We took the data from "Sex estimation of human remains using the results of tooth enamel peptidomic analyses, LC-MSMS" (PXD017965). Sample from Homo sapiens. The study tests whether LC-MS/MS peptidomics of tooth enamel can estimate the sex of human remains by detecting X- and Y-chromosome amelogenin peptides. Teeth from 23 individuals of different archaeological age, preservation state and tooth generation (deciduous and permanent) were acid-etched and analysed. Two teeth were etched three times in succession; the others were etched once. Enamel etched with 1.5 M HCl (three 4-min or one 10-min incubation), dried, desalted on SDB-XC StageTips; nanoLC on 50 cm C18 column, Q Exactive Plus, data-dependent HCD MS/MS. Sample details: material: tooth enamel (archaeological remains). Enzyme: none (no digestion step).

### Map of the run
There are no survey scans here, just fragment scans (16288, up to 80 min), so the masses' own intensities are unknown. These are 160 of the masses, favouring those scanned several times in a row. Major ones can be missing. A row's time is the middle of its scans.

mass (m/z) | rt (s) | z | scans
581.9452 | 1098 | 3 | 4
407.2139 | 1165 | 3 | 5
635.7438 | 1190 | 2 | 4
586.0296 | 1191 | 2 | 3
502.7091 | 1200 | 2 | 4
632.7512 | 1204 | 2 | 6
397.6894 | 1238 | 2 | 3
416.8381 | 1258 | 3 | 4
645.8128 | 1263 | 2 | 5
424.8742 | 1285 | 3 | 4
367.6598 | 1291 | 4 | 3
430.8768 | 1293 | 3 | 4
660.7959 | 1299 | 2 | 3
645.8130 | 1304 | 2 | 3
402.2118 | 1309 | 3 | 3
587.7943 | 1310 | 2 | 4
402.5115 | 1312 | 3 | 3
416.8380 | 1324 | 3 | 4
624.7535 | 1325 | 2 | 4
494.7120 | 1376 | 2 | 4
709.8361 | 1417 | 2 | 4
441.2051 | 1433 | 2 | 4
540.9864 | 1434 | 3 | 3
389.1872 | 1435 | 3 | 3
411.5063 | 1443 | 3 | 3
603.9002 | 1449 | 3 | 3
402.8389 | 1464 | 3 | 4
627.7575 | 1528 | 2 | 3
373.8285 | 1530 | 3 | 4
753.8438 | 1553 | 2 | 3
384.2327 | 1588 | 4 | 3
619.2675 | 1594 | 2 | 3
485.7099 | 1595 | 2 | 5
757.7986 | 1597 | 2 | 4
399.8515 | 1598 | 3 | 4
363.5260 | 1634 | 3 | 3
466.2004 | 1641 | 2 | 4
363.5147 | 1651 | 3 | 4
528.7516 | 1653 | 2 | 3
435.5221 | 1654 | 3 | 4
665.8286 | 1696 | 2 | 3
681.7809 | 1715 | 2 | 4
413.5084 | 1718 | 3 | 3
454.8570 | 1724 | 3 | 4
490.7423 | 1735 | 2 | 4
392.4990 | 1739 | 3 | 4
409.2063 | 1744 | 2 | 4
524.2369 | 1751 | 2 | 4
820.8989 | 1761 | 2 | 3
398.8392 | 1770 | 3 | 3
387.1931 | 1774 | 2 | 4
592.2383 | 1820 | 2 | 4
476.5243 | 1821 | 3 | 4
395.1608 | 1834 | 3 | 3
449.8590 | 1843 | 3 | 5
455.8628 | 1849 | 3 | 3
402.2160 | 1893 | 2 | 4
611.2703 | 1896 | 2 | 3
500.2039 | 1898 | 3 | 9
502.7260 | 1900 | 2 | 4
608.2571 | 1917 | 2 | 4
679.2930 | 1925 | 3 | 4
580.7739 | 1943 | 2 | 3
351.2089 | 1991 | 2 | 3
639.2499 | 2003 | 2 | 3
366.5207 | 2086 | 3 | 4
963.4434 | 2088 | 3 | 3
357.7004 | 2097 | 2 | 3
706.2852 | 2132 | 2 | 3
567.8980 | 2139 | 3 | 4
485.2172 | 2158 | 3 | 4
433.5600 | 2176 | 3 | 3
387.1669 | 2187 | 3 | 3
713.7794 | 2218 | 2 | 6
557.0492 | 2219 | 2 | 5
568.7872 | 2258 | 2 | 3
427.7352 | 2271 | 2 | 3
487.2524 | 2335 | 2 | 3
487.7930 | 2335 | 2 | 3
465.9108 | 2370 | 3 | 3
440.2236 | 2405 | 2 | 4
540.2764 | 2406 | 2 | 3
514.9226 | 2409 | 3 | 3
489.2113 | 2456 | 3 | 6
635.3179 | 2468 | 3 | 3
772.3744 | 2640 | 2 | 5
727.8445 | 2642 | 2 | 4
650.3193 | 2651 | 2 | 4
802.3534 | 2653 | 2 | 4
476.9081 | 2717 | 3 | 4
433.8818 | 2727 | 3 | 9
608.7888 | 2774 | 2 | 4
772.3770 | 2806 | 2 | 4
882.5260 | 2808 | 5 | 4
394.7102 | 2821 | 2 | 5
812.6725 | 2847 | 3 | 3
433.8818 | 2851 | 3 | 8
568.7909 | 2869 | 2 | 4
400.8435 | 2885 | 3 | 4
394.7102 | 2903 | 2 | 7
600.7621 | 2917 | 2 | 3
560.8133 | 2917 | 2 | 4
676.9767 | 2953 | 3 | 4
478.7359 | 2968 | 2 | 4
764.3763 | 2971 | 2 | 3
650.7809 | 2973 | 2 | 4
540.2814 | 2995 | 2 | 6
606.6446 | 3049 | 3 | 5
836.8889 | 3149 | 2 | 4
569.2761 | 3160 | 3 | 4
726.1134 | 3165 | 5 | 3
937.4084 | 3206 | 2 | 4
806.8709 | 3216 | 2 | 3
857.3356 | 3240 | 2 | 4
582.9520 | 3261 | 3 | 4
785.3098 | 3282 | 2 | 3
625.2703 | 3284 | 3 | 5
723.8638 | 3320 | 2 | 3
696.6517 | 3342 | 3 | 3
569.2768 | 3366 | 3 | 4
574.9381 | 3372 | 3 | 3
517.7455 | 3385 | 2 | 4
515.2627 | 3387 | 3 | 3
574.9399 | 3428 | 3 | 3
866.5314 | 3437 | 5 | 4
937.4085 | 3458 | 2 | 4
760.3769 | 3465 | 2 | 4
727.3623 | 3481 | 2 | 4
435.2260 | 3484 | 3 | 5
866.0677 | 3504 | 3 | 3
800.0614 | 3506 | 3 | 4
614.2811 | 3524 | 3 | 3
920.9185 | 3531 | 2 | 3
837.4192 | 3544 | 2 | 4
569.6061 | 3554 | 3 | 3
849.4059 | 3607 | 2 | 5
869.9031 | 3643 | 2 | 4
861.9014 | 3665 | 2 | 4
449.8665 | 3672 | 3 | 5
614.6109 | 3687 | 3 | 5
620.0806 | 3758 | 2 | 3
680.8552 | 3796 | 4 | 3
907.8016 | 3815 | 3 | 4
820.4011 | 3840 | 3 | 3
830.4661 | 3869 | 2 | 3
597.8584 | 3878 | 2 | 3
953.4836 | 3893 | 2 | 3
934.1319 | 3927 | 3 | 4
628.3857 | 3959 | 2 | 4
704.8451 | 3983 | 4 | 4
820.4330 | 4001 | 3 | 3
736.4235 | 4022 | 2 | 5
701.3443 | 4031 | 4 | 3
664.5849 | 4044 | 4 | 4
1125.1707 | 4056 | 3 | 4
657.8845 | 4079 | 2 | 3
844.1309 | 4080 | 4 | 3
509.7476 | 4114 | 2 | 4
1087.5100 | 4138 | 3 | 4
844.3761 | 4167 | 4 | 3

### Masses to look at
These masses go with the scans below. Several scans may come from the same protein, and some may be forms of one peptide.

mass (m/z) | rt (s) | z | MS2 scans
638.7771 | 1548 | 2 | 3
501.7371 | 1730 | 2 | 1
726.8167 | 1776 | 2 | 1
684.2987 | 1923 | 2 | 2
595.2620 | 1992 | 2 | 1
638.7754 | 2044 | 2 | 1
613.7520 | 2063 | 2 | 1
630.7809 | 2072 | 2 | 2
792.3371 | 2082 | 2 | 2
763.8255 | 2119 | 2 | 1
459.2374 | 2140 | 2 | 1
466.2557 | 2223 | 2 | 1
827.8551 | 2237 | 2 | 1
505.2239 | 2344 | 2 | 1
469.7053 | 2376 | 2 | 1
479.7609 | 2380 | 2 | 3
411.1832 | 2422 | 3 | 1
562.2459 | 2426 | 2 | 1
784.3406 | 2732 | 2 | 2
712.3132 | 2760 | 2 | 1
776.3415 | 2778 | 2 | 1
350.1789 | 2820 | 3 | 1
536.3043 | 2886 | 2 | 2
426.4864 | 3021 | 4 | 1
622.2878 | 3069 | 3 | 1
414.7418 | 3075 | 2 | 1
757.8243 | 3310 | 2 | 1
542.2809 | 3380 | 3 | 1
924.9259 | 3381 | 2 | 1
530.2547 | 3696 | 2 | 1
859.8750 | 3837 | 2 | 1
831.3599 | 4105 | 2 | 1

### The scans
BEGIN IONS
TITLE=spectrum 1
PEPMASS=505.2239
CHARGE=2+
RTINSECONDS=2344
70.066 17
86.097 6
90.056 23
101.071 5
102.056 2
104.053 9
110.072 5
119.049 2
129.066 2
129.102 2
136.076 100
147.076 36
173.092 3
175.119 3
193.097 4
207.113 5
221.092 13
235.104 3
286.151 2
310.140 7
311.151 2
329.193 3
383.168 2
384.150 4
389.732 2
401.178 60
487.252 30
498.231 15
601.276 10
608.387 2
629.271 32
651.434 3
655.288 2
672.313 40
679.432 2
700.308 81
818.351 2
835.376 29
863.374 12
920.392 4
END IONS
Rank 1: REDPMAYGA (prob. 0.99)
Source protein: Ameloblastin (AMBN, Q9NP70)
Fragment ions:
mz,ion
70.066,P immonium
90.056,y1
102.056,E immonium
104.053,M immonium
129.066,y2-H2O
136.076,Y immonium
147.076,y2
193.097,int. YG-CO
221.092,int. YG
286.151,b2
310.140,y3
383.168,b3-H2O
384.150,b3-NH3
401.178,b3
498.231,b4
601.276,a5
629.271,b5
672.313,a6
700.308,b6
835.376,a7
863.374,b7
920.392,b8

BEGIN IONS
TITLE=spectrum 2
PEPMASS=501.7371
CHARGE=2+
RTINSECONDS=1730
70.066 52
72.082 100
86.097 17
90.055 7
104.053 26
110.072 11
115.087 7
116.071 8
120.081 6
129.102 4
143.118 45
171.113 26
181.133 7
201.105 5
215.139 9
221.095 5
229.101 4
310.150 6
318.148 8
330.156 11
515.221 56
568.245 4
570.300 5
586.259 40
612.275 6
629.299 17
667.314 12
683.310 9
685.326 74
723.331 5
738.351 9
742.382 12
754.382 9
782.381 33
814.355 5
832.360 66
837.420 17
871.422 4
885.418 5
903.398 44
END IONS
Rank 1: VAGGREDPMA (prob. 0.99)
Source protein: Ameloblastin (AMBN, Q9NP70)
Fragment ions:
mz,ion
70.066,P immonium
72.082,V immonium
90.055,y1
104.053,M immonium
143.118,a2
171.113,b2
201.105,int. PM-CO
221.095,y2
229.101,int. PM
318.148,y3
570.300,b6
667.314,b7-H2O
685.326,b7
754.382,a8
782.381,b8
814.355,y8-H2O
832.360,y8
903.398,y9

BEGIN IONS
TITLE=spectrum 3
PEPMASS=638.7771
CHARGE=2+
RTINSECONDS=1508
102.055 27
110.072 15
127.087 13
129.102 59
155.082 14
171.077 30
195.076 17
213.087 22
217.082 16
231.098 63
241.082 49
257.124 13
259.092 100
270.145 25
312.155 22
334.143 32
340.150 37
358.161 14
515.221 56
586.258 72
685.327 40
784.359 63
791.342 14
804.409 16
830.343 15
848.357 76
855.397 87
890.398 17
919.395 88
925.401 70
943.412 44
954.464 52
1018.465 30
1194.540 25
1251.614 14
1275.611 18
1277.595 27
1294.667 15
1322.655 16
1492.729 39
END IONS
Rank 1: EEVAGGREDPM[Oxidation]A (prob. 0.90)
Source protein: Ameloblastin (AMBN, Q9NP70)
Fragment ions:
mz,ion
102.055,a1
213.087,int. DP
231.098,a2
241.082,b2-H2O
259.092,b2
270.145,y3-CH4SO
334.143,y3
340.150,b3-H2O
358.161,b3
784.359,y8-CH4SO
791.342,y7
830.343,y8-H2O
848.357,y8
855.397,y9-CH4SO
919.395,y9
925.401,b9-H2O
943.412,b9
954.464,y10-CH4SO
1018.465,y10

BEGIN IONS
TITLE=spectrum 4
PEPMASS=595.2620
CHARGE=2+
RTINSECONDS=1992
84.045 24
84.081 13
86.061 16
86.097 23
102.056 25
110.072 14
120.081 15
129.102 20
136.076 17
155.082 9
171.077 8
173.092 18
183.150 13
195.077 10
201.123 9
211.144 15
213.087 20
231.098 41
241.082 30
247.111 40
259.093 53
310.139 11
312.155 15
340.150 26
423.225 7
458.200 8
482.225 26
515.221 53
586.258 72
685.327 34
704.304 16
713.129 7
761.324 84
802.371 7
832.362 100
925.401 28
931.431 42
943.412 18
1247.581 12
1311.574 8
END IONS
Compared with scan 3, the neutral mass is about 87.03 Da lighter. The peaks in common include that scan's b2 and b9. Moved by the same mass: that scan's y3 to 247.111 (y2 here), y7 to 704.304 (y6 here), y8 to 761.324 (y7 here), y9 to 832.362 (y8 here), y10 to 931.431 (y9 here).
Rank 1: EEVAGGREDPM (prob. 0.99)
Source protein: Ameloblastin (AMBN, Q9NP70)
Fragment ions:
mz,ion
84.045,E-H2O immonium
102.056,a1
213.087,int. DP
231.098,a2
241.082,b2-H2O
247.111,y2
259.093,b2
340.150,b3-H2O
458.200,int. GRED
586.258,p-H2O^2+
704.304,y6
761.324,y7
832.362,y8
925.401,b9-H2O
931.431,y9
943.412,b9

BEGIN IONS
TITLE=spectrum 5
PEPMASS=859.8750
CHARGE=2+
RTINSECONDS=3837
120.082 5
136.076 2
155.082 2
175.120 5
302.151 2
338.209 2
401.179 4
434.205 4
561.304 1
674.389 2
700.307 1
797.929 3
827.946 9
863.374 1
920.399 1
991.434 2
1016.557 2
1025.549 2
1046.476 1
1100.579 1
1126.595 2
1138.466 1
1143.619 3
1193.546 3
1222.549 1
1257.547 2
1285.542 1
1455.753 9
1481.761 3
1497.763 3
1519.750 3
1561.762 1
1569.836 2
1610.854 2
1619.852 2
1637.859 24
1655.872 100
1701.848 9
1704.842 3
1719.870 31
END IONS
Against scan 1, the neutral mass is about 709.30 Da heavier. Recurring here: that scan's b3, b6, b7 and b8.
Rank 1: REDPMAYGAM[Oxidation]FPGFGG (prob. 0.90)
Source protein: Ameloblastin (AMBN, Q9NP70)
Fragment ions:
mz,ion
120.082,F immonium
136.076,Y immonium
401.179,b3
434.205,y5
700.307,b6
863.374,b7
920.399,b8
991.434,b9
1138.466,b10
1257.547,a11
1285.542,b11

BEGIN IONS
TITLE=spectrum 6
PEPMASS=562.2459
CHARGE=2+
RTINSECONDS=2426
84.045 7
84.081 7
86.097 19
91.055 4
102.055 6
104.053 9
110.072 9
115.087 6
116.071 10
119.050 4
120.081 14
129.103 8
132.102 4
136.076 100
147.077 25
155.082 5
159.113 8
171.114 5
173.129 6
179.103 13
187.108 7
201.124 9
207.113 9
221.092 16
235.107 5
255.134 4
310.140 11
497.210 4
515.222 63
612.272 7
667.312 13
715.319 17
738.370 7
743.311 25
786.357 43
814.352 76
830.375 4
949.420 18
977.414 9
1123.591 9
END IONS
Against scan 1, this peptide measures about 114.04 Da heavier. The peaks in common include scan 1's y2 and y3. Shifted by that mass: that scan's b3 to 515.222 (b5 here), b4 to 612.272 (b6 here), b5 to 743.311 (b7 here), b6 to 814.352 (b8 here), b7 to 977.414 (b9 here).
Rank 1: GGREDPMAYGA (prob. 0.99)
Source protein: Ameloblastin (AMBN, Q9NP70)
Fragment ions:
mz,ion
84.045,E-H2O immonium
102.055,E immonium
104.053,M immonium
136.076,Y immonium
147.077,y2
207.113,int. AY-CO
221.092,int. YG
235.107,int. AY
310.140,y3
497.210,b5-H2O
515.222,b5
612.272,b6
715.319,a7
743.311,b7
786.357,a8
814.352,b8
949.420,a9
977.414,b9

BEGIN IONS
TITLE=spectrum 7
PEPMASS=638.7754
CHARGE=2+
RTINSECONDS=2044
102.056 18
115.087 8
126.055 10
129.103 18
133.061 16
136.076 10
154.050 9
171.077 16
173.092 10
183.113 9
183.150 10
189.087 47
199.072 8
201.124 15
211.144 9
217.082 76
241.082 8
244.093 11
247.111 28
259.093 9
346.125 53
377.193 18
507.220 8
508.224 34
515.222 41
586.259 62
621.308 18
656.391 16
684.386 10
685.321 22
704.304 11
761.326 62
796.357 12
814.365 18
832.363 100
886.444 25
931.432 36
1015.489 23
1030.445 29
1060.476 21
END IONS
Against scan 4, the neutral mass is about 87.03 Da heavier. Recurring here: that scan's y2, y6, y7, y8 and y9. Shifted by that mass: that scan's b2 to 346.125 (b3 here), b9 to 1030.445 (b10 here).
Rank 1: SEEVAGGREDPM (prob. 0.99)
Source protein: Ameloblastin (AMBN, Q9NP70)
Fragment ions:
mz,ion
102.056,E immonium
189.087,a2
199.072,b2-H2O
217.082,b2
241.082,int. EE-H2O
247.111,y2
259.093,int. EE
346.125,b3
586.259,y11-H2O^2+
704.304,y6
761.326,y7
832.363,y8
931.432,y9
1030.445,b10
1060.476,y10

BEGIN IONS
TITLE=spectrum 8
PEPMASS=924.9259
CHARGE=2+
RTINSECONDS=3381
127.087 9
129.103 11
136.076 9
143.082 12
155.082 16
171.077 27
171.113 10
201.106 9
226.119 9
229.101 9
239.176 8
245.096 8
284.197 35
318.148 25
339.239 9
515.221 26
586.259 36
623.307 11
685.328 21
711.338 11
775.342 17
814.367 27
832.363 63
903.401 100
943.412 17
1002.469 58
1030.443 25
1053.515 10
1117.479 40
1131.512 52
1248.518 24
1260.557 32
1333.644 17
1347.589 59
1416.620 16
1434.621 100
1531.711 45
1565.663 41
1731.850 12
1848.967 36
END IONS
Compared with scan 2, this peptide measures about 846.38 Da heavier. The peaks in common include that scan's y3, y8 and y9. Moved by the same mass: that scan's b7 to 1531.711 (b15 here).
Rank 1: LGIMSSEEVAGGREDPMA (prob. 0.99)
Source protein: Ameloblastin (AMBN, Q9NP70)
Fragment ions:
mz,ion
171.113,b2
201.106,int. PM-CO
229.101,int. PM
284.197,b3
318.148,y3
775.342,y7
832.363,y8
903.401,y9
1002.469,y10
1131.512,y11
1260.557,y12
1347.589,y13
1416.620,y14-H2O
1434.621,y14
1531.711,b15
1565.663,y15

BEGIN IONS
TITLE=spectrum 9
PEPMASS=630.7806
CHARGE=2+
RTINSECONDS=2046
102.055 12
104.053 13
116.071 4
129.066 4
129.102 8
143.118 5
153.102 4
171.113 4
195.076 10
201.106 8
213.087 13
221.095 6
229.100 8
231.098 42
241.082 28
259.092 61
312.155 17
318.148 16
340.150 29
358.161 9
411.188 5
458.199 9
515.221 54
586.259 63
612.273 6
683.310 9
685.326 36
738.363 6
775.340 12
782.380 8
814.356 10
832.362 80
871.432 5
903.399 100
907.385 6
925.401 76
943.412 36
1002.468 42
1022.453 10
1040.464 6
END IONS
Relative to scan 3, the neutral mass is about 15.99 Da lighter. Shared peaks include that scan's b2, b3 and b9. Shifted by that mass: that scan's y3 to 318.148, y7 to 775.340, y8 to 832.362, y9 to 903.399, y10 to 1002.468.
Rank 1: EEVAGGREDPMA (prob. 0.99)
Source protein: Ameloblastin (AMBN, Q9NP70)
Fragment ions:
mz,ion
102.055,a1
104.053,M immonium
129.066,int. AG
143.118,int. VA-CO
171.113,int. VA
201.106,int. PM-CO
213.087,int. DP
221.095,y2
229.100,int. PM
231.098,a2
241.082,b2-H2O
259.092,b2
318.148,y3
340.150,b3-H2O
358.161,b3
411.188,b4-H2O
458.199,int. GRED
586.259,b11^2+
775.340,y7
814.356,y8-H2O
832.362,y8
903.399,y9
925.401,b9-H2O
943.412,b9
1002.468,y10
1022.453,b10-H2O
1040.464,b10

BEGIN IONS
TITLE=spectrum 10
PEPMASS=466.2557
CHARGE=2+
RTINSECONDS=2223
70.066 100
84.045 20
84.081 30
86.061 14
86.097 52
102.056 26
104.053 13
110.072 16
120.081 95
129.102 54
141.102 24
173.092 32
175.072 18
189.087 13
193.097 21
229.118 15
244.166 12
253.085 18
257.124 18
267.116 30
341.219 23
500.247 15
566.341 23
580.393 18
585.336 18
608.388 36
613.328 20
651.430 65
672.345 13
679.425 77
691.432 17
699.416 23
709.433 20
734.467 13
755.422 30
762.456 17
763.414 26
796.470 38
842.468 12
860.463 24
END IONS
Rank 1: APARLGIM[Oxidation]S (prob. 0.99)
Source protein: Ameloblastin (AMBN, Q9NP70)
Fragment ions:
mz,ion
70.066,P immonium
86.097,L/I immonium
104.053,M immonium
141.102,a2
189.087,y2-CH4SO
253.085,y2
566.341,b6
608.388,int. PARLGI
651.430,a7
679.425,b7
699.416,y7-CH4SO
763.414,y7
796.470,y8-CH4SO
860.463,y8

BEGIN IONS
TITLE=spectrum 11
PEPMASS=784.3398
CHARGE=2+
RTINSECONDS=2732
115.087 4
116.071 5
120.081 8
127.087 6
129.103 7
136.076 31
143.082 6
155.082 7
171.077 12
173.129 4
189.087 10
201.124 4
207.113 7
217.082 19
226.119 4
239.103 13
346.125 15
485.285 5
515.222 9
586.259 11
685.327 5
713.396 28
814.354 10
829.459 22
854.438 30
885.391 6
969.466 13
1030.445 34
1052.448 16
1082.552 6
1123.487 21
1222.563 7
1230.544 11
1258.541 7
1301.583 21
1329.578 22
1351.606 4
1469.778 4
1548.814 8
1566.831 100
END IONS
Compared with scan 7, this peptide measures about 291.13 Da heavier. The peaks in common include that scan's b2, b3 and b10. Moved by the same mass: scan 7's y7 to 1052.448 (y10 here), y8 to 1123.487 (y11 here), y9 to 1222.563 (y12 here), y10 to 1351.606 (y13 here).
Rank 1: SEEVAGGREDPMAYG (prob. 0.99)
Source protein: Ameloblastin (AMBN, Q9NP70)
Fragment ions:
mz,ion
136.076,Y immonium
189.087,a2
217.082,b2
239.103,y2
346.125,b3
1030.445,b10
1052.448,y10
1123.487,y11
1222.563,y12
1230.544,a12
1258.541,b12
1301.583,a13
1329.578,b13
1351.606,y13

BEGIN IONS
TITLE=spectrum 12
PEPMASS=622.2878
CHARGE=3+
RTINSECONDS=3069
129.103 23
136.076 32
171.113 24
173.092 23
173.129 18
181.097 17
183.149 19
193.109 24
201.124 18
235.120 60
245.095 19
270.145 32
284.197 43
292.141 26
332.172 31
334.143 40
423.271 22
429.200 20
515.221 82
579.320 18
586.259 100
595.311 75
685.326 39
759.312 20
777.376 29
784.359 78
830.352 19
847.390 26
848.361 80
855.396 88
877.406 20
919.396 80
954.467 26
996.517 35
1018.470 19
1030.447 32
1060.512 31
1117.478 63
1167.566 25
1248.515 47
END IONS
Compared with scan 8, this peptide measures about 16.00 Da heavier. Recurring here: that scan's b2 and b3. Moved by the same mass: that scan's y3 to 334.143, y8 to 848.361, y9 to 919.396, y10 to 1018.470.
Rank 1: LGIMSSEEVAGGREDPM[Oxidation]A (prob. 0.90)
Source protein: Ameloblastin (AMBN, Q9NP70)
Fragment ions:
mz,ion
171.113,b2
173.092,y2-CH4SO
270.145,y3-CH4SO
284.197,b3
334.143,y3
429.200,int. EEVA
784.359,y8-CH4SO
830.352,y8-H2O
847.390,b8
848.361,y8
855.396,y9-CH4SO
919.396,y9
954.467,y10-CH4SO
1018.470,y10

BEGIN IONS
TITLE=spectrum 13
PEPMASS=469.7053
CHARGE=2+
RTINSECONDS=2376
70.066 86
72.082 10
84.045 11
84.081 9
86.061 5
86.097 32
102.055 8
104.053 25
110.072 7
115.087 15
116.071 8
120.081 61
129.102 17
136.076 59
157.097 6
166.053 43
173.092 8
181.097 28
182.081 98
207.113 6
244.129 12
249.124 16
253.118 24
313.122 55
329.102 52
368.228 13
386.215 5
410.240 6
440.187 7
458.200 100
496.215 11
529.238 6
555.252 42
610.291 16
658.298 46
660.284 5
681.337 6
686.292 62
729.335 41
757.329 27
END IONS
Rank 1: GREDPMAY (prob. 0.95)
Source protein: Ameloblastin (AMBN, Q9NP70)
Fragment ions:
mz,ion
70.066,P immonium
84.045,E-H2O immonium
102.055,E immonium
104.053,M immonium
136.076,Y immonium
182.081,y1
253.118,y2
440.187,b4-H2O
458.200,b4
555.252,b5
658.298,a6
686.292,b6
729.335,a7
757.329,b7

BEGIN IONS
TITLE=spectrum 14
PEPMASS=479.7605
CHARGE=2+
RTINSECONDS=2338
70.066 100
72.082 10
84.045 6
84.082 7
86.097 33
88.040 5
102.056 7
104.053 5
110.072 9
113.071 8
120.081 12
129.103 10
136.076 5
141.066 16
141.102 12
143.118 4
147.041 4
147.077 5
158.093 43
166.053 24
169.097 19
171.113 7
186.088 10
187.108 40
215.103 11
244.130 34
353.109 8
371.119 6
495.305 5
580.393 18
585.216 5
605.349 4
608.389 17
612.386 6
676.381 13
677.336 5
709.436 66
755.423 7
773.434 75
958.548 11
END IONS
Rank 1: NAPARLGIM[Oxidation] (prob. 0.98)
Source protein: Ameloblastin (AMBN, Q9NP70)
Fragment ions:
mz,ion
70.066,P immonium
86.097,L/I immonium
102.056,y1-CH4SO
104.053,M immonium
141.102,int. AP-CO
143.118,int. LG-CO
158.093,a2
166.053,y1
169.097,int. AP
171.113,int. LG
186.088,b2
495.305,int. PARLG
605.349,y5
608.389,int. PARLGI
612.386,y6-CH4SO
676.381,y6
709.436,y7-CH4SO
773.434,y7

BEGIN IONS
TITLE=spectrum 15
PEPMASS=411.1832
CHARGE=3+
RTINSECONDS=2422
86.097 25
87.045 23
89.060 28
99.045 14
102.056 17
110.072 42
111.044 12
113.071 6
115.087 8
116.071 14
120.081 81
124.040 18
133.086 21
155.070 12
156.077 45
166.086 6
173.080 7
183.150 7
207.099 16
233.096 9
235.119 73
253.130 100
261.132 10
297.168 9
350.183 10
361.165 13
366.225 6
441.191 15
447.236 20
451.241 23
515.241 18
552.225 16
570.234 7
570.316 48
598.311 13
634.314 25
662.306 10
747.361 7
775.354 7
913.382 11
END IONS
Rank 1: GM[Oxidation]RPGFEGMPH (prob. 0.99)
Source protein: Ameloblastin (AMBN, Q9NP70)
Fragment ions:
mz,ion
102.056,E immonium
110.072,H immonium
120.081,F immonium
156.077,y1
235.119,y2-H2O
253.130,y2
297.168,b3-CH4SO
361.165,b3
441.191,y4
451.241,b5-CH4SO
515.241,b5
552.225,y5-H2O
570.234,y5
598.311,b6-CH4SO
634.314,a6
662.306,b6

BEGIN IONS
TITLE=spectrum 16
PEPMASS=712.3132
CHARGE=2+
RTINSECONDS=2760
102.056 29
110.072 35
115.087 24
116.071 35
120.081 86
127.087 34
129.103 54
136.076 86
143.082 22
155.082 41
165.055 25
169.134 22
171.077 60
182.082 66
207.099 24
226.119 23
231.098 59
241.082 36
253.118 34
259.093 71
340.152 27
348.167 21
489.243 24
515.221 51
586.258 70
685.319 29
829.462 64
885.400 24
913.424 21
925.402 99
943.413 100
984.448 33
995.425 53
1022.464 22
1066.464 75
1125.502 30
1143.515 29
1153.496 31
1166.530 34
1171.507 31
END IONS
Relative to scan 9, the neutral mass is about 163.07 Da heavier. The peaks in common include scan 9's b2, b9 and b11^2+. Shifted by that mass: scan 9's y8 to 995.425 (y9 here), y9 to 1066.464 (y10 here).
Rank 1: EEVAGGREDPMAY (prob. 0.99)
Source protein: Ameloblastin (AMBN, Q9NP70)
Fragment ions:
mz,ion
102.056,a1
136.076,Y immonium
182.082,y1
231.098,a2
241.082,b2-H2O
253.118,y2
259.093,b2
340.152,b3-H2O
586.258,b11^2+
925.402,b9-H2O
943.413,b9
995.425,y9
1022.464,b10-H2O
1066.464,y10
1143.515,a11
1153.496,b11-H2O
1171.507,b11

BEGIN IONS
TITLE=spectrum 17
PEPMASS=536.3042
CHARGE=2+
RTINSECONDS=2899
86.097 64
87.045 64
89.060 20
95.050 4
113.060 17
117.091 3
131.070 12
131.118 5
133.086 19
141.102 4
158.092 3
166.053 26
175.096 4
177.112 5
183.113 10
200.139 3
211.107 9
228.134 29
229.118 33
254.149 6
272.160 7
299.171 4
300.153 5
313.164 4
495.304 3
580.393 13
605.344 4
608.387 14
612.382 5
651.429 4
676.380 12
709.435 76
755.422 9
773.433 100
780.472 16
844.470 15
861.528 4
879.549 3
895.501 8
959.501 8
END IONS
Relative to scan 14, this peptide measures about 113.09 Da heavier. Recurring here: that scan's y1, y5, y6 and y7. Shifted by that mass: scan 14's b2 to 299.171 (b3 here).
Rank 1: LNAPARLGIM[Oxidation] (prob. 0.99)
Source protein: Ameloblastin (AMBN, Q9NP70)
Fragment ions:
mz,ion
86.097,L/I immonium
166.053,y1
200.139,a2
211.107,b2-NH3
228.134,b2
272.160,y3-CH4SO
299.171,b3
495.304,int. PARLG
605.344,y5
608.387,int. PARLGI
612.382,y6-CH4SO
676.380,y6
709.435,y7-CH4SO
773.433,y7
780.472,y8-CH4SO
844.470,y8

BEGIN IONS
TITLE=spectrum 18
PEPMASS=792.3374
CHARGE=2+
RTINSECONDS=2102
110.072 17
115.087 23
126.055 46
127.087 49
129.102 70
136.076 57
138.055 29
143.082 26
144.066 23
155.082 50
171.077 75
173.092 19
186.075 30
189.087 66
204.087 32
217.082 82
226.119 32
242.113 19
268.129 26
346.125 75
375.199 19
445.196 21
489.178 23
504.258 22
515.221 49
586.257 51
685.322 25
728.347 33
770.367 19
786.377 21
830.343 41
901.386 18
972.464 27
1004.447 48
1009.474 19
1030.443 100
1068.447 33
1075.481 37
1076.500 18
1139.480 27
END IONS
Relative to scan 11, the neutral mass is about 16.00 Da heavier. Shared peaks include that scan's b2, b3 and b10. Shifted by that mass: that scan's y10 to 1068.447, y11 to 1139.480.
Rank 1: SEEVAGGREDPM[Oxidation]AYG (prob. 0.90)
Source protein: Ameloblastin (AMBN, Q9NP70)
Fragment ions:
mz,ion
136.076,Y immonium
189.087,a2
217.082,b2
346.125,b3
445.196,b4
786.377,b8
1004.447,y10-CH4SO
1030.443,b10
1068.447,y10
1075.481,y11-CH4SO
1139.480,y11

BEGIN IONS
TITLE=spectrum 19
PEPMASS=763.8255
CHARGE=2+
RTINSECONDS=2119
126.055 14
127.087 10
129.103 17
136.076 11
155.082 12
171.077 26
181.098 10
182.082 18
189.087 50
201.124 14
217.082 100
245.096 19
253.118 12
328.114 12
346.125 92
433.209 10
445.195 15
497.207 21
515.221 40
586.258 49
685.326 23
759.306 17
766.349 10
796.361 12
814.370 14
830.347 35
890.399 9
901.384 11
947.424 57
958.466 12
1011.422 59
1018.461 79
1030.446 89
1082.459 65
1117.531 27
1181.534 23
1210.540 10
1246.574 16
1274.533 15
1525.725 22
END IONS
Compared with scan 18, the neutral mass is about 57.02 Da lighter. The peaks in common include scan 18's b2, b3, b4 and b10. Shifted by that mass: scan 18's y10 to 1011.422 (y9 here), y11 to 1082.459 (y10 here).
Rank 1: SEEVAGGREDPM[Oxidation]AY (prob. 0.99)
Source protein: Ameloblastin (AMBN, Q9NP70)
Fragment ions:
mz,ion
136.076,Y immonium
182.082,y1
189.087,a2
217.082,b2
245.096,int. PM[Oxidation]
253.118,y2
328.114,b3-H2O
346.125,b3
433.209,y4-CH4SO
445.195,b4
497.207,y4
890.399,y8-CH4SO
947.424,y9-CH4SO
1011.422,y9
1018.461,y10-CH4SO
1030.446,b10
1082.459,y10
1117.531,y11-CH4SO
1181.534,y11
1210.540,b12-CH4SO
1246.574,y12-CH4SO
1274.533,b12

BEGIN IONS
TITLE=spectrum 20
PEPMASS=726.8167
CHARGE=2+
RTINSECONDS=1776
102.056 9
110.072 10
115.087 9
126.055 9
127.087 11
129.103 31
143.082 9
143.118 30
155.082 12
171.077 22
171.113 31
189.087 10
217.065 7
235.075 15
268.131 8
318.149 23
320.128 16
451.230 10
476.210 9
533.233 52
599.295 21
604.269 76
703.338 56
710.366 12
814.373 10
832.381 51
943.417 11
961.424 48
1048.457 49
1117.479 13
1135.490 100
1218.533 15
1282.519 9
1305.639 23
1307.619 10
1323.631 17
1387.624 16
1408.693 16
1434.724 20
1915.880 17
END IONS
Rank 1: GIM[Oxidation]SSEEVAGGRED (prob. 0.99)
Source protein: Ameloblastin (AMBN, Q9NP70)
Fragment ions:
mz,ion
102.056,E immonium
143.118,a2
171.113,b2
217.065,int. M[Oxidation]S-H2O
235.075,int. M[Oxidation]S
318.149,b3
476.210,y4
533.233,y5
604.269,y6
703.338,y7
814.373,y8-H2O
832.381,y8
943.417,y9-H2O
961.424,y9
1048.457,y10
1117.479,y11-H2O
1135.490,y11
1218.533,y12-CH4SO
1282.519,y12

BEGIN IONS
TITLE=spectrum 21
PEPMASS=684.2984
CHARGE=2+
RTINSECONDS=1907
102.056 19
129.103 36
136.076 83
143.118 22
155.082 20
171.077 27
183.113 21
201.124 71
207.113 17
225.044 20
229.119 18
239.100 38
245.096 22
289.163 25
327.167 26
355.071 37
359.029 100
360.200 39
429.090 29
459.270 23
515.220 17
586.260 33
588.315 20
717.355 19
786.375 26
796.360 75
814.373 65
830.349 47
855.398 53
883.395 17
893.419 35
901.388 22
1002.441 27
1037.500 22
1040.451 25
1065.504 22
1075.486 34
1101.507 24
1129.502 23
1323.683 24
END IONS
Rank 1: EVAGGREDPM[Oxidation]AYG (prob. 0.90)
Source protein: Ameloblastin (AMBN, Q9NP70)
Fragment ions:
mz,ion
102.056,a1
136.076,Y immonium
201.124,a2
229.119,b2
239.100,y2
786.375,a8
796.360,b8-H2O
814.373,b8
893.419,b9-H2O
1040.451,b10-H2O
1075.486,y11-CH4SO
1129.502,b11

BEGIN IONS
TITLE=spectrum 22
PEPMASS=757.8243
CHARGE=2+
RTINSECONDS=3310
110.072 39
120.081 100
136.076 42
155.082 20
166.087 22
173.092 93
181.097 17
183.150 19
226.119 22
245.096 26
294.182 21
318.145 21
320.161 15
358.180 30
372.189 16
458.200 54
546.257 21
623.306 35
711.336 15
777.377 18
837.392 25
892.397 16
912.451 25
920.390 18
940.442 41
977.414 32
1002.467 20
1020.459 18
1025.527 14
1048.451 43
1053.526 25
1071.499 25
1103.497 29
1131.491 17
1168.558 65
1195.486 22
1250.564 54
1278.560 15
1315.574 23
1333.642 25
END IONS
Rank 1: GREDPMAYGAM[Oxidation]FPG (prob. 0.90)
Source protein: Ameloblastin (AMBN, Q9NP70)
Fragment ions:
mz,ion
120.081,F immonium
136.076,Y immonium
155.082,y2-H2O
173.092,y2
320.161,y3
458.200,b4
892.397,a8
920.390,b8
977.414,b9
1020.459,a10
1048.451,b10
1131.491,b11-CH4SO
1195.486,b11
1278.560,b12-CH4SO

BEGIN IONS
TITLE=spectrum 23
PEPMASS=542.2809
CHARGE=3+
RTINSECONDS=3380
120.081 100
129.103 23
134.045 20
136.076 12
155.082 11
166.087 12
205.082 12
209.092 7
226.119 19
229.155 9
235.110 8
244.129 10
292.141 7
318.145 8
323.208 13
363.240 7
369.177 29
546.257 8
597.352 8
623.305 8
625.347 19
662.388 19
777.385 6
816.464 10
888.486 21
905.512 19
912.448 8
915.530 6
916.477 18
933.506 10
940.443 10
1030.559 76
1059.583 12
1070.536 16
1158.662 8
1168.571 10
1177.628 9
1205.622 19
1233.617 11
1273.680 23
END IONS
Rank 1: DKPPKPELPGVDFAD (prob. 0.98)
Source protein: Ameloblastin (AMBN, Q9NP70)
Fragment ions:
mz,ion
120.081,F immonium
134.045,y1
205.082,y2
226.119,b2-H2O
244.129,b2
323.208,int. KPP
369.177,int. PGVD
662.388,int. PPKPEL
888.486,b8-NH3
905.512,b8
1059.583,b10
1158.662,b11
1273.680,b12

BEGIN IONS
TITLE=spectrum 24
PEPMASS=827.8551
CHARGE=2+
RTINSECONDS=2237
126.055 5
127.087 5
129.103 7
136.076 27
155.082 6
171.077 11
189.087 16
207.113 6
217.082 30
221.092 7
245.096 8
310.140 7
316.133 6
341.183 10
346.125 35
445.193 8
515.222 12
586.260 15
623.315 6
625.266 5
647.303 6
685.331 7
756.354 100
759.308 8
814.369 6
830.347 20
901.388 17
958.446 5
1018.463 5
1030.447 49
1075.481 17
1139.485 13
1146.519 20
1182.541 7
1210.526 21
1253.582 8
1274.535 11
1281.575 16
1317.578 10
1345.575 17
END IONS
Against scan 18, this peptide measures about 71.04 Da heavier. Shared peaks include scan 18's b2, b3, b4 and b10. Moved by the same mass: that scan's y10 to 1139.485 (y11 here), y11 to 1210.526 (y12 here).
Rank 1: SEEVAGGREDPM[Oxidation]AYGA (prob. 0.90)
Source protein: Ameloblastin (AMBN, Q9NP70)
Fragment ions:
mz,ion
136.076,Y immonium
189.087,a2
217.082,b2
221.092,int. YG
245.096,int. PM[Oxidation]
310.140,y3
316.133,int. PM[Oxidation]A
346.125,b3
445.193,b4
625.266,y6
1018.463,y10-CH4SO
1030.447,b10
1075.481,y11-CH4SO
1139.485,y11
1146.519,y12-CH4SO
1210.526,y12
1274.535,b12
1281.575,b13-CH4SO
1317.578,a13
1345.575,b13

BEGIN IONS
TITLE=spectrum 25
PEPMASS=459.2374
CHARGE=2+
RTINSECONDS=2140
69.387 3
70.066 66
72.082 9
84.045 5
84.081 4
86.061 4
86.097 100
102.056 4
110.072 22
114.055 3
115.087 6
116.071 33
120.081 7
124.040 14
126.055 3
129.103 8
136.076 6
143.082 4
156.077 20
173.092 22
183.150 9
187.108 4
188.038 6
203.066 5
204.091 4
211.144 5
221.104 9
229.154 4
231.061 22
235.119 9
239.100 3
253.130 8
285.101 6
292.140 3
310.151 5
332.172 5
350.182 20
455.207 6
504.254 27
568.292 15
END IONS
Rank 1: M[Oxidation]HGLLPPH (prob. 0.99)
Source protein: Ameloblastin (AMBN, Q9NP70)
Fragment ions:
mz,ion
70.066,P immonium
86.097,L/I immonium
110.072,H immonium
156.077,y1
183.150,int. LP-CO
211.144,int. LP
221.104,b2-CH4SO
235.119,y2-H2O
253.130,y2
285.101,b2
332.172,y3-H2O
350.182,y3
455.207,b4
568.292,b5

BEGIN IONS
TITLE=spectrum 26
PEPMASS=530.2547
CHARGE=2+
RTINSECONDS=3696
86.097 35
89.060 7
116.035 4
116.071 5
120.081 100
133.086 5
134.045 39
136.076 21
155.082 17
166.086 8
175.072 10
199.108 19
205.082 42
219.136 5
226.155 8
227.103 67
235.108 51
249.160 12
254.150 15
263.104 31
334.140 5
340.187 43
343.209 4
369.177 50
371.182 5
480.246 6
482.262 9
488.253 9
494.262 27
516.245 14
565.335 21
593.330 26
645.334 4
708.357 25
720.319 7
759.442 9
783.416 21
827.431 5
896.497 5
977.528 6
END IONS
Relative to scan 23, the neutral mass is about 565.33 Da lighter. Recurring here: scan 23's y1 and y2. Moved by the same mass: that scan's b8 to 340.187 (b3 here), b10 to 494.262 (b5 here), b11 to 593.330 (b6 here), b12 to 708.357 (b7 here).
Rank 1: PELPGVDFAD (prob. 0.99)
Source protein: Ameloblastin (AMBN, Q9NP70)
Fragment ions:
mz,ion
86.097,L/I immonium
116.035,y1-H2O
120.081,F immonium
134.045,y1
155.082,int. PG
199.108,a2
205.082,y2
227.103,b2
235.108,int. DF-CO
254.150,int. PGV
263.104,int. DF
334.140,y3-H2O
340.187,b3
369.177,int. PGVD
494.262,b5
516.245,int. PGVDF
565.335,a6
593.330,b6
708.357,b7
720.319,y7

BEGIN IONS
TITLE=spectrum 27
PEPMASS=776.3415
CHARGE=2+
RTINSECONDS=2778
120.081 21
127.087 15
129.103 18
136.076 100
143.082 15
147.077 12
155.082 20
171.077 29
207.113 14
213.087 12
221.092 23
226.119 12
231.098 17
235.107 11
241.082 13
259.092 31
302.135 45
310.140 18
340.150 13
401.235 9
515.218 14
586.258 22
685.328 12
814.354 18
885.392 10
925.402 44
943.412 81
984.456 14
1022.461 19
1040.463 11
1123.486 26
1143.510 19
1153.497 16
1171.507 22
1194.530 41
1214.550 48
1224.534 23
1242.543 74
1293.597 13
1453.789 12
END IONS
Relative to scan 16, the neutral mass is about 128.06 Da heavier. Shared peaks include that scan's b2, b9, b11 and b11^2+. Moved by the same mass: scan 16's y1 to 310.140 (y3 here), y9 to 1123.486 (y11 here), y10 to 1194.530 (y12 here).
Rank 1: EEVAGGREDPMAYGA (prob. 0.99)
Source protein: Ameloblastin (AMBN, Q9NP70)
Fragment ions:
mz,ion
136.076,Y immonium
147.077,y2
207.113,int. AY-CO
213.087,int. DP
221.092,int. YG
231.098,a2
235.107,int. AY
241.082,b2-H2O
259.092,b2
310.140,y3
340.150,b3-H2O
586.258,b11^2+
925.402,b9-H2O
943.412,b9
1022.461,b10-H2O
1040.463,b10
1123.486,y11
1143.510,a11
1153.497,b11-H2O
1171.507,b11
1194.530,y12
1214.550,a12
1224.534,b12-H2O
1242.543,b12
1293.597,y13

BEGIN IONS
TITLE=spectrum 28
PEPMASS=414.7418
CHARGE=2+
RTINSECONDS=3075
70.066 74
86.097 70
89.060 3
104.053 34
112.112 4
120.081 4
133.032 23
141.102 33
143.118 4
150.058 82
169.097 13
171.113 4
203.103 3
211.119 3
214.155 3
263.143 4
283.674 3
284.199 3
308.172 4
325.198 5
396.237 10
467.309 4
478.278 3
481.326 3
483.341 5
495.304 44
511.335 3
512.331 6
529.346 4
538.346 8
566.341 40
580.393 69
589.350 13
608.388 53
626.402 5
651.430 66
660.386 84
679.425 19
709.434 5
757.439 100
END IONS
Compared with scan 10, this peptide measures about 103.03 Da lighter. Shared peaks include scan 10's b6 and b7. Moved by the same mass: that scan's y2 to 150.058 (y1 here), y7 to 660.386 (y6 here), y8 to 757.439 (y7 here).
Rank 1: APARLGIM (prob. 0.99)
Source protein: Ameloblastin (AMBN, Q9NP70)
Fragment ions:
mz,ion
70.066,P immonium
86.097,L/I immonium
104.053,M immonium
141.102,a2
143.118,int. LG-CO
150.058,y1
169.097,b2
171.113,int. LG
263.143,y2
283.674,b6^2+
284.199,int. LGI
325.198,int. PAR
396.237,b4
495.304,int. PARLG
538.346,a6
566.341,b6
589.350,y5
608.388,int. PARLGI
651.430,a7
660.386,y6
679.425,b7
757.439,y7

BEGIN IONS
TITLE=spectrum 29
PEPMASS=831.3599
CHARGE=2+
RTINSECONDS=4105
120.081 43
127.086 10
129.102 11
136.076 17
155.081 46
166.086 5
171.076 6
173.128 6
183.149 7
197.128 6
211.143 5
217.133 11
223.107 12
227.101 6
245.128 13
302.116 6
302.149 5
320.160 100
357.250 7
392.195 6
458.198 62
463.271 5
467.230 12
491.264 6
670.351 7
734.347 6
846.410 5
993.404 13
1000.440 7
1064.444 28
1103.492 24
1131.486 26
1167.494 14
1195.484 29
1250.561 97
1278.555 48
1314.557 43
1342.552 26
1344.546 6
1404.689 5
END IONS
Against scan 22, this peptide measures about 147.07 Da heavier. Recurring here: that scan's b4 and b11. Moved by the same mass: scan 22's y2 to 320.160 (y3 here), y3 to 467.230 (y4 here).
Rank 1: GREDPM[Oxidation]AYGAMFPGF (prob. 0.99)
Source protein: Ameloblastin (AMBN, Q9NP70)
Fragment ions:
mz,ion
120.081,F immonium
127.086,int. PG-CO
136.076,Y immonium
155.081,int. PG
166.086,y1
217.133,int. FP-CO
223.107,y2
245.128,int. FP
302.149,y3-H2O
320.160,y3
458.198,b4
467.230,y4
993.404,b9
1000.440,b10-CH4SO
1064.444,b10
1131.486,b11-CH4SO
1167.494,a11
1195.484,b11
1278.555,b12-CH4SO
1314.557,a12
1342.552,b12

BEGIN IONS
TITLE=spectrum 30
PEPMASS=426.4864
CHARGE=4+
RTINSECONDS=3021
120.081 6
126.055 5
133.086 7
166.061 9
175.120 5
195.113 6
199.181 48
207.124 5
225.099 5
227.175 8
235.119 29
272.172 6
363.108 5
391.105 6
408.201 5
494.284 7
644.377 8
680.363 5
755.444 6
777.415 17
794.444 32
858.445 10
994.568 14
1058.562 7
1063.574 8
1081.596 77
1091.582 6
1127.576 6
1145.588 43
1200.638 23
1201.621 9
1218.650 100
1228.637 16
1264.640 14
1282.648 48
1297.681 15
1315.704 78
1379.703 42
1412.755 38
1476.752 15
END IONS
Rank 1: LLPPHSSLPWM[Oxidation]RPR (prob. 0.95)
Source protein: Ameloblastin (AMBN, Q9NP70)
Fragment ions:
mz,ion
175.120,y1
199.181,a2
227.175,b2
272.172,y2
794.444,y6-CH4SO
858.445,y6
1058.562,y8
1081.596,y9-CH4SO
1127.576,y9-H2O
1145.588,y9
1218.650,y10-CH4SO
1264.640,y10-H2O
1282.648,y10
1315.704,y11-CH4SO
1379.703,y11
1412.755,y12-CH4SO
1476.752,y12

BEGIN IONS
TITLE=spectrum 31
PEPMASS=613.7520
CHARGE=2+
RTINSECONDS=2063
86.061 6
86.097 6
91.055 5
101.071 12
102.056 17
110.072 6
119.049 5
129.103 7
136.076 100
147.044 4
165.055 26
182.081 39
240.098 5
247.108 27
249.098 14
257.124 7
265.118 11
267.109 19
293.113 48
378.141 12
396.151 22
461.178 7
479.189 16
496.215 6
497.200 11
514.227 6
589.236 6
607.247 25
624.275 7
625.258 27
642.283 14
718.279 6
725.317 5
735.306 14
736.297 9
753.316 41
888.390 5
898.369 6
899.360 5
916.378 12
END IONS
Rank 1: EHETQQYEY (prob. 0.99)
Source protein: Ameloblastin (AMBN, Q9NP70)
Fragment ions:
mz,ion
101.071,Q immonium
102.056,a1
110.072,H immonium
136.076,Y immonium
182.081,y1
240.098,b4-H2O^2+
257.124,int. QQ
267.109,b2
293.113,y2-H2O
378.141,b3-H2O
396.151,b3
479.189,b4-H2O
496.215,int. HETQ
497.200,b4
607.247,b5-H2O
625.258,b5
725.317,a6
735.306,b6-H2O
736.297,b6-NH3
753.316,b6
888.390,a7
898.369,b7-H2O
899.360,b7-NH3
916.378,b7

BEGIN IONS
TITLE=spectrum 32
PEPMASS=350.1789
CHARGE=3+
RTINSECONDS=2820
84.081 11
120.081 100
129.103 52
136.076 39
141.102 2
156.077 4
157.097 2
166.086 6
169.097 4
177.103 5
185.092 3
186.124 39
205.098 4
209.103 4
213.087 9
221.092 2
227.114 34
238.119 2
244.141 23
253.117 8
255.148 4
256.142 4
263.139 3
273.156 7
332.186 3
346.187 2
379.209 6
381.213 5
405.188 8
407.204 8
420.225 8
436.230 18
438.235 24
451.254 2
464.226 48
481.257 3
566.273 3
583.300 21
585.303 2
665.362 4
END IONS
Rank 1: SRYGFGKSF (prob. 0.99)
Source protein: Ameloblastin (AMBN, Q9NP70)
Fragment ions:
mz,ion
84.081,K-NH3 immonium
120.081,F immonium
136.076,Y immonium
166.086,y1
177.103,int. GF-CO
186.124,int. GK
205.098,int. GF
221.092,int. YG
227.114,b2-NH3
244.141,b2
253.117,y2
273.156,int. GKS
379.209,a3
381.213,y3
407.204,b3
420.225,y4-H2O
436.230,a4
438.235,y4
464.226,b4
585.303,y5

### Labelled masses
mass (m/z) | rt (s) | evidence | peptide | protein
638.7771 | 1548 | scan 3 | EEVAGGREDPM[Oxidation]A | AMBN
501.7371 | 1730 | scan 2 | VAGGREDPMA | AMBN
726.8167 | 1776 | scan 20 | GIM[Oxidation]SSEEVAGGRED | AMBN
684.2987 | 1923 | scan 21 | EVAGGREDPM[Oxidation]AYG | AMBN
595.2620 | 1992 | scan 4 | EEVAGGREDPM | AMBN
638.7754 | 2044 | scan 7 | SEEVAGGREDPM | AMBN
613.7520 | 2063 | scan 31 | EHETQQYEY | AMBN
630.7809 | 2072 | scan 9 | EEVAGGREDPMA | AMBN
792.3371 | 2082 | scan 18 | SEEVAGGREDPM[Oxidation]AYG | AMBN
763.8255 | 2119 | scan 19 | SEEVAGGREDPM[Oxidation]AY | AMBN
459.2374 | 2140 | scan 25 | M[Oxidation]HGLLPPH | AMBN
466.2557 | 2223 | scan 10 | APARLGIM[Oxidation]S | AMBN
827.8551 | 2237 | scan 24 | SEEVAGGREDPM[Oxidation]AYGA | AMBN
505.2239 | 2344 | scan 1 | REDPMAYGA | AMBN
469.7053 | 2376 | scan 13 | GREDPMAY | AMBN
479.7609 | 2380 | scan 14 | NAPARLGIM[Oxidation] | AMBN
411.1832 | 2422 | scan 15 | GM[Oxidation]RPGFEGMPH | AMBN
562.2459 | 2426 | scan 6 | GGREDPMAYGA | AMBN
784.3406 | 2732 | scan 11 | SEEVAGGREDPMAYG | AMBN
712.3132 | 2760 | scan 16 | EEVAGGREDPMAY | AMBN
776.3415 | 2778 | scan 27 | EEVAGGREDPMAYGA | AMBN
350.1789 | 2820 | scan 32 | SRYGFGKSF | AMBN
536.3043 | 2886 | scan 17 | LNAPARLGIM[Oxidation] | AMBN
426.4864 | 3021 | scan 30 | LLPPHSSLPWM[Oxidation]RPR | AMBN
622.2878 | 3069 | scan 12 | LGIMSSEEVAGGREDPM[Oxidation]A | AMBN
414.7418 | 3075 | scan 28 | APARLGIM | AMBN
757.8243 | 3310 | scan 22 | GREDPMAYGAM[Oxidation]FPG | AMBN
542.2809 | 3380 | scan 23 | DKPPKPELPGVDFAD | AMBN
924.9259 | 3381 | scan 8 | LGIMSSEEVAGGREDPMA | AMBN
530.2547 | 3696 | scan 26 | PELPGVDFAD | AMBN
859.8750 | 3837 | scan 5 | REDPMAYGAM[Oxidation]FPGFGG | AMBN
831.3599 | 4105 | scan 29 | GREDPM[Oxidation]AYGAMFPGF | AMBN

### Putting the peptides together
- Scans 1, 2, 3, 4, 5, 6, 7, 8, 9, 10, 11, 12, 13, 14, 15, 16, 17, 18, 19, 20, 21, 22, 23, 24, 25, 26, 27, 28, 29, 30, 31 and 32: 29 peptides of Ameloblastin (AMBN, Q9NP70). These scans cover residues 63-71, 76-101, 171-185 and 251-294 of its 447 residues.